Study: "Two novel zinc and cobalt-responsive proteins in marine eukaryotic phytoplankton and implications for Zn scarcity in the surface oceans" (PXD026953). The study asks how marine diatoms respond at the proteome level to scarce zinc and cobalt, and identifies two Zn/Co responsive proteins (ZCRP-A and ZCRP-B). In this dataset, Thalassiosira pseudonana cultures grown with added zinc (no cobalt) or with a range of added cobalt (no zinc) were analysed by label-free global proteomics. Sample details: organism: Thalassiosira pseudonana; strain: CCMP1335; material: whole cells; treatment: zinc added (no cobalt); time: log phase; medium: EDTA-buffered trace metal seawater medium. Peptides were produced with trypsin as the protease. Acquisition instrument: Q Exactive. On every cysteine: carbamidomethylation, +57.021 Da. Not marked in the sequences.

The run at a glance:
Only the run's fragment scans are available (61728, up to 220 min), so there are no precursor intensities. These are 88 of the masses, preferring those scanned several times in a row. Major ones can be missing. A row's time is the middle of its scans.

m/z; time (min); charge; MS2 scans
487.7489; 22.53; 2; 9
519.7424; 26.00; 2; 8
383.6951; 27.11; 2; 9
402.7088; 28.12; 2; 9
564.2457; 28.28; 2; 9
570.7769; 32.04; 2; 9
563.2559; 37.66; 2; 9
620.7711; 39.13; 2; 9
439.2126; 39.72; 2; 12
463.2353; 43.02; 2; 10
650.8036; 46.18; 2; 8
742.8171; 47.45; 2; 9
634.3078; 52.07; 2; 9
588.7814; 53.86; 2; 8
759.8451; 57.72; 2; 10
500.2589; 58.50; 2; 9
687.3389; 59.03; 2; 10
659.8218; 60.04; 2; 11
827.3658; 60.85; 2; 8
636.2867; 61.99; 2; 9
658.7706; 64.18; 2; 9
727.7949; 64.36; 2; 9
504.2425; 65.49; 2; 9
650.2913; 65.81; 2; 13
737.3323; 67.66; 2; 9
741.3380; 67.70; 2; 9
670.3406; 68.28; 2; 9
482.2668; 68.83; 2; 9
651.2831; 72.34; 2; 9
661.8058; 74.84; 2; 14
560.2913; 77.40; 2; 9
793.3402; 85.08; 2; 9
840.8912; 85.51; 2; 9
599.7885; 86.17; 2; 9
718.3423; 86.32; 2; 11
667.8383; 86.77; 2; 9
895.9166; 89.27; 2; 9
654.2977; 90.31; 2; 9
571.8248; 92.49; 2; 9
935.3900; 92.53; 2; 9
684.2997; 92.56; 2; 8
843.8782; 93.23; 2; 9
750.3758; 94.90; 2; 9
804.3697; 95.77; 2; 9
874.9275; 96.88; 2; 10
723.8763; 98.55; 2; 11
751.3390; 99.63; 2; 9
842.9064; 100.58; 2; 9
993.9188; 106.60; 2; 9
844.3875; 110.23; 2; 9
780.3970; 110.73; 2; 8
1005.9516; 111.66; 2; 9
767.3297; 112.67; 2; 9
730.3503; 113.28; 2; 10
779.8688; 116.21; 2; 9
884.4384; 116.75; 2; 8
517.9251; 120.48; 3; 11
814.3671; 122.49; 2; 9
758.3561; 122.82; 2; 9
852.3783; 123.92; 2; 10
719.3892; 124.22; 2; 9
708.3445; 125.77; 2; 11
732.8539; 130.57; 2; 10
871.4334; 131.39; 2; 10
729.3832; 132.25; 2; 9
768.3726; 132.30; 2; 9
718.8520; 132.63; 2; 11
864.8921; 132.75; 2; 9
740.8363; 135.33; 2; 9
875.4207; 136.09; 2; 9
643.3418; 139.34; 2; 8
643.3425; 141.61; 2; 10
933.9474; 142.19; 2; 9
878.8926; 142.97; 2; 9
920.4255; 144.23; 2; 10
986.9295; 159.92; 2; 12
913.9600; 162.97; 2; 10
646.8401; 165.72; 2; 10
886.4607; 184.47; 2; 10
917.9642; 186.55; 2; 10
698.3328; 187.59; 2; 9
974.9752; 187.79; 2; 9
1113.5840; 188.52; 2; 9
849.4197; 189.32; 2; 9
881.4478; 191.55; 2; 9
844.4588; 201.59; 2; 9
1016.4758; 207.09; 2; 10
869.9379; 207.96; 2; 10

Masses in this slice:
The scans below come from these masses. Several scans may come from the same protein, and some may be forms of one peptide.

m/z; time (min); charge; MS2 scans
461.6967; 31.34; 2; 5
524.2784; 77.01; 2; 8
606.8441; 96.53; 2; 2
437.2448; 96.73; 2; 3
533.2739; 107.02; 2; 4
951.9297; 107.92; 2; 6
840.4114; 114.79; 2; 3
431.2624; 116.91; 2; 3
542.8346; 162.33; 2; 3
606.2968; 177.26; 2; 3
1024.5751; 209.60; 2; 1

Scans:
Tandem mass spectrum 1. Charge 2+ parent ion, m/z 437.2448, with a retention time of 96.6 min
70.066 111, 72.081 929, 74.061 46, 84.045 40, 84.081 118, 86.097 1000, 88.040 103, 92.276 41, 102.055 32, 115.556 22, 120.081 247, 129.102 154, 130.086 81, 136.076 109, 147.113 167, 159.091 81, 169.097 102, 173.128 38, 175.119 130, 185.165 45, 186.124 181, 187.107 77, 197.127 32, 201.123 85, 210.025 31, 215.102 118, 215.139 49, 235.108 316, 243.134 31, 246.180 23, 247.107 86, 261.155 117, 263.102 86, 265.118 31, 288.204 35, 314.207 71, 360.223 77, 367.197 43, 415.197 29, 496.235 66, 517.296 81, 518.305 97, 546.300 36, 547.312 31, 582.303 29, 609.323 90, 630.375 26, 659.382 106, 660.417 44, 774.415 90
Rank 1: VDLWVNK - very high
Annotated peaks: 86.097 -> immonium L/I, 72.081 -> immonium V, 147.113 -> y1, 129.102 -> y1-H2O, 215.102 -> b2, 84.081 -> immonium K-NH3, 261.155 -> y2, 659.382 -> y5, 88.040 -> immonium D, 774.415 -> y6, 130.086 -> y1-NH3, 159.091 -> immonium W, 360.223 -> y3, 187.107 -> a2, 546.300 -> y4, 415.197 -> DLW internal

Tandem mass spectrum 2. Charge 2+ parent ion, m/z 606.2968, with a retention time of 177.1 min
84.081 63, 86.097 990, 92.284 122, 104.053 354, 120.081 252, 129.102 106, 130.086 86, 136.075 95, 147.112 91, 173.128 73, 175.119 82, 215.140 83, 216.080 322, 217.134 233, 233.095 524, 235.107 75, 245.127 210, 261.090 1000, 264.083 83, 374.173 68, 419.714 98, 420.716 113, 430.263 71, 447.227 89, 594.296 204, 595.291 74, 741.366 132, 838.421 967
Rank 1: MELPFFSNAR - very high
Annotated peaks: 261.090 -> b2, 86.097 -> immonium L/I, 838.421 -> y7, 233.095 -> a2, 104.053 -> immonium M, 120.081 -> immonium F, 217.134 -> PF-CO internal, 245.127 -> PF internal, 594.296 -> y5, 741.366 -> y6, 419.714 -> y7^2, 447.227 -> y4, 175.119 -> y1, 235.107 -> FS internal, 374.173 -> b3

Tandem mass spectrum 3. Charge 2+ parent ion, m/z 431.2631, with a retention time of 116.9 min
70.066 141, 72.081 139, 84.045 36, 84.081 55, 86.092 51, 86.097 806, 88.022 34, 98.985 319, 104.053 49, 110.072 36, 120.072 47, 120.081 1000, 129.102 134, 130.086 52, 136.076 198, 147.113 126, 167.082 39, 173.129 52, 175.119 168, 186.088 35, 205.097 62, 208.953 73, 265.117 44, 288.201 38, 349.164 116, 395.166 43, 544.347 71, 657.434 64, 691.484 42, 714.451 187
Rank 1: FGLGQVIK - moderate
Annotated peaks: 120.081 -> immonium F, 86.097 -> immonium L/I, 714.451 -> y7, 72.081 -> immonium V, 129.102 -> y1-H2O, 147.113 -> y1, 544.347 -> y5, 657.434 -> y6, 205.097 -> b2, 84.081 -> immonium K-NH3, 130.086 -> y1-NH3, 84.045 -> immonium Q-NH3, 186.088 -> GQ internal

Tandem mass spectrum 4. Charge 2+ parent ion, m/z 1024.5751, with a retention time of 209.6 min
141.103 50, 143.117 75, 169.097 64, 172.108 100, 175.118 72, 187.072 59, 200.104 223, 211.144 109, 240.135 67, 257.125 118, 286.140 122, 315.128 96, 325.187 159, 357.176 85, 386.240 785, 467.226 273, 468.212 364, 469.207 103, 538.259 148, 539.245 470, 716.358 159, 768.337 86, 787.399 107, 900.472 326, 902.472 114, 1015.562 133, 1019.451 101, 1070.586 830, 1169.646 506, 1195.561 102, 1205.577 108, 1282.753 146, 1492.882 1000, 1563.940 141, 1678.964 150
Rank 1: QAGIDAPLLVGLLANTDPAAK - very high
Annotated peaks: 1492.882 -> y15, 1070.586 -> y11, 386.240 -> y4, 1169.646 -> y12, 539.245 -> b6-NH3, 468.212 -> b5-NH3, 900.472 -> y9, 467.226 -> b5-H2O, 200.104 -> b2, 716.358 -> y7, 1678.964 -> y17, 538.259 -> b6-H2O, 1282.753 -> y13, 1563.940 -> y16, 1015.562 -> precursor-H2O^2, 286.140 -> GID internal, 257.125 -> b3, 211.144 -> PL internal, 787.399 -> y8, 172.108 -> a2, 357.176 -> AGID internal, 240.135 -> PAA internal, 169.097 -> AP internal, 187.072 -> DA internal, 141.103 -> AP-CO internal

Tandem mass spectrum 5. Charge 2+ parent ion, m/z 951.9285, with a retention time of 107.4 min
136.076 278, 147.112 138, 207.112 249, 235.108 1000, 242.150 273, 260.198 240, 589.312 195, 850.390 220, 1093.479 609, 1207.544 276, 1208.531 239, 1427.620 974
Rank 1: YAIQGYNGGECTVDDLK - very high
Annotated peaks: 235.108 -> b2, 1427.620 -> y13, 1093.479 -> y10, 136.076 -> immonium Y, 1207.544 -> y11, 242.150 -> IQ internal, 207.112 -> a2, 260.198 -> y2, 850.390 -> y7, 589.312 -> y5, 147.112 -> y1

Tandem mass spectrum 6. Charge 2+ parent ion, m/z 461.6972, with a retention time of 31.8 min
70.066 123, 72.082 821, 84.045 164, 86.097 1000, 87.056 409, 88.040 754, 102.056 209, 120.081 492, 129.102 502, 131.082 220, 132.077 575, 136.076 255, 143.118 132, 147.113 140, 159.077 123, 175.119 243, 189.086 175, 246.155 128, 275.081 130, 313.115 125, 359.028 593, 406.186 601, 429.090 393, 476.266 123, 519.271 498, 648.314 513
Rank 1: NCELCAR - very high
Annotated peaks: 86.097 -> immonium L/I, 406.186 -> y3, 648.314 -> y5, 519.271 -> y4, 87.056 -> a1, 175.119 -> y1, 102.056 -> immonium E, 84.045 -> immonium E-H2O, 275.081 -> b2, 246.155 -> y2

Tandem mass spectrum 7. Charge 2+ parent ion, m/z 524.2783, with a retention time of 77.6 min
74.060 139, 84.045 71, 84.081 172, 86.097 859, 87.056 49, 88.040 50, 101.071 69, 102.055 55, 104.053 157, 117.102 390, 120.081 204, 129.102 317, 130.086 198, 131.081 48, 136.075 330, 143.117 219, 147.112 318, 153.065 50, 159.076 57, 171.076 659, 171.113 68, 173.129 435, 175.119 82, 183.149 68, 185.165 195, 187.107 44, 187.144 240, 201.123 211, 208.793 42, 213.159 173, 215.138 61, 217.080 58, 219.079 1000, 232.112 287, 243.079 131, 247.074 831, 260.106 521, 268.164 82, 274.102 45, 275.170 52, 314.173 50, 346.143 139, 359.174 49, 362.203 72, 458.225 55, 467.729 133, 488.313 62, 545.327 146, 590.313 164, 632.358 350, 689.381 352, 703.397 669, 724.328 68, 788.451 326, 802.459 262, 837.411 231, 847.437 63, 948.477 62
Rank 1: VCVVDLSQK - very high
Annotated peaks: 86.097 -> immonium L/I, 260.106 -> b2, 689.381 -> y6, 788.451 -> y7, 147.112 -> y1, 129.102 -> y1-H2O, 232.112 -> a2, 130.086 -> y1-NH3, 84.081 -> immonium K-NH3, 590.313 -> y5, 362.203 -> y3, 84.045 -> immonium Q-NH3, 101.071 -> immonium Q, 948.477 -> y8, 275.170 -> y2, 88.040 -> immonium D, 314.173 -> VVD internal, 359.174 -> b3
Likely interfering peptide: DMVASGELVK (2+, m/z 524.77): 247.074 -> b2, 346.143 -> b3, 545.327 -> y5, 632.358 -> y6, 703.397 -> y7

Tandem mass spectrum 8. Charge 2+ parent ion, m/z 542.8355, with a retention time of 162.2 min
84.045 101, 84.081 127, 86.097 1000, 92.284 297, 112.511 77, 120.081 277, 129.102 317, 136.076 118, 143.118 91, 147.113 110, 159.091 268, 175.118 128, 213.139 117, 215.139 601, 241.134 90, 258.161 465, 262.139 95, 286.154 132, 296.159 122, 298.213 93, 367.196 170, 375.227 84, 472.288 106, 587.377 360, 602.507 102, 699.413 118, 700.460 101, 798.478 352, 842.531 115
Rank 1: EIAALLVLDK - very high
Annotated peaks: 86.097 -> immonium L/I, 215.139 -> a2, 587.377 -> y5, 129.102 -> y1-H2O, 367.196 -> b4-H2O, 84.081 -> immonium K-NH3, 296.159 -> b3-H2O, 842.531 -> y8, 147.113 -> y1, 84.045 -> immonium E-H2O, 700.460 -> y6, 262.139 -> y2, 298.213 -> ALL internal, 375.227 -> y3

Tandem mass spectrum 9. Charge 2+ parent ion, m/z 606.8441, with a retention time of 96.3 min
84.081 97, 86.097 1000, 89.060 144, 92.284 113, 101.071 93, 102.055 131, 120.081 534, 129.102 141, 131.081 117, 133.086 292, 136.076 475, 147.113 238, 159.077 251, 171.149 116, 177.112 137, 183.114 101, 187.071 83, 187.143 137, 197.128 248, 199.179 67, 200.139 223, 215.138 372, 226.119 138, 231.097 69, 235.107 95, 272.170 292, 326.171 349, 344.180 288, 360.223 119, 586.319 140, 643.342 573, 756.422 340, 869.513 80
Rank 1: LTEIIGPEVGGK - very high
Annotated peaks: 86.097 -> immonium L/I, 643.342 -> y7, 215.138 -> b2, 326.171 -> b3-H2O, 756.422 -> y8, 344.180 -> b3, 197.128 -> b2-H2O, 147.113 -> y1, 129.102 -> y1-H2O, 586.319 -> y6, 187.143 -> a2, 102.055 -> immonium E, 360.223 -> y4, 84.081 -> immonium K-NH3, 869.513 -> y9, 231.097 -> TE internal

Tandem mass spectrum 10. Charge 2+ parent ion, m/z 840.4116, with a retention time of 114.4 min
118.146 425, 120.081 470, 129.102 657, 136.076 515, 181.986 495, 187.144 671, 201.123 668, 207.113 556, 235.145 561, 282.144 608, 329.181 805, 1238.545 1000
Rank 1: not identified

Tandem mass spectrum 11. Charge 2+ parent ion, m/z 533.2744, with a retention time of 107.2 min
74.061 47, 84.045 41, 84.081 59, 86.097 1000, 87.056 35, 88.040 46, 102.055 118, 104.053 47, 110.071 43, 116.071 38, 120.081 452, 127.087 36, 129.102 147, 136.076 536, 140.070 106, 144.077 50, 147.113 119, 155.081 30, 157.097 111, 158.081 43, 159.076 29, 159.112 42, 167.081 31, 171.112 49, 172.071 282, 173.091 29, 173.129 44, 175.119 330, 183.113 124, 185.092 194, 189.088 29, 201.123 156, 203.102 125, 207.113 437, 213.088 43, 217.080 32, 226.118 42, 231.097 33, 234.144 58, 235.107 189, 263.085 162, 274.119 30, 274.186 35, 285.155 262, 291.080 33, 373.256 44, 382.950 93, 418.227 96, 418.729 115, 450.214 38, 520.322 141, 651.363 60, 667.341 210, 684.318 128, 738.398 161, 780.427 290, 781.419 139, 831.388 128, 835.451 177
Rank 1: ETPSMFVVR - very high
Annotated peaks: 120.081 -> immonium F, 175.119 -> y1, 835.451 -> y7, 738.398 -> y6, 520.322 -> y4, 203.102 -> a2, 102.055 -> a1, 418.227 -> y7^2, 651.363 -> y5, 74.061 -> immonium T, 104.053 -> immonium M, 373.256 -> y3, 213.088 -> b2-H2O, 84.045 -> immonium E-H2O, 274.186 -> y2, 231.097 -> b2

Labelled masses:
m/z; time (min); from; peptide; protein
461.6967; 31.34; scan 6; NCELCAR; UGDH1
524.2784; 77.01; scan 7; VCVVDLSQK; UGDH1
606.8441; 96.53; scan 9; LTEIIGPEVGGK; ASL
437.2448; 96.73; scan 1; VDLWVNK; Transmembrane 9 superfamily member (B8C415)
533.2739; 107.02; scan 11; ETPSMFVVR; UGDH1
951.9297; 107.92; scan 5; YAIQGYNGGECTVDDLK; AAA+ ATPase domain-containing protein (B8C163)
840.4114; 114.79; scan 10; not assigned; -
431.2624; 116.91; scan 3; FGLGQVIK (uncertain); peptidylprolyl isomerase (B8C461), if the peptide is right
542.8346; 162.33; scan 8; EIAALLVLDK; AAA+ ATPase domain-containing protein (B8C163)
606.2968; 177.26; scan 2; MELPFFSNAR; AAA+ ATPase domain-containing protein (B8C163)
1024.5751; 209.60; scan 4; QAGIDAPLLVGLLANTDPAAK; Methylenetetrahydrofolate dehydrogenase (B8BYF8)

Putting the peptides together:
- Scans 2, 5 and 8: 3 peptides of AAA+ ATPase domain-containing protein (THAPSDRAFT_270323, B8C163, Thalassiosira pseudonana). These scans cover residues 145-154, 340-349 and 370-386 of its 411 residues.
- Scans 6, 7 and 11: 3 peptides of UDP-glucose 6-dehydrogenase (UGDH1, B8CCA5, Thalassiosira pseudonana). These scans cover residues 34-42, 110-116 and 348-356 of its 475 residues.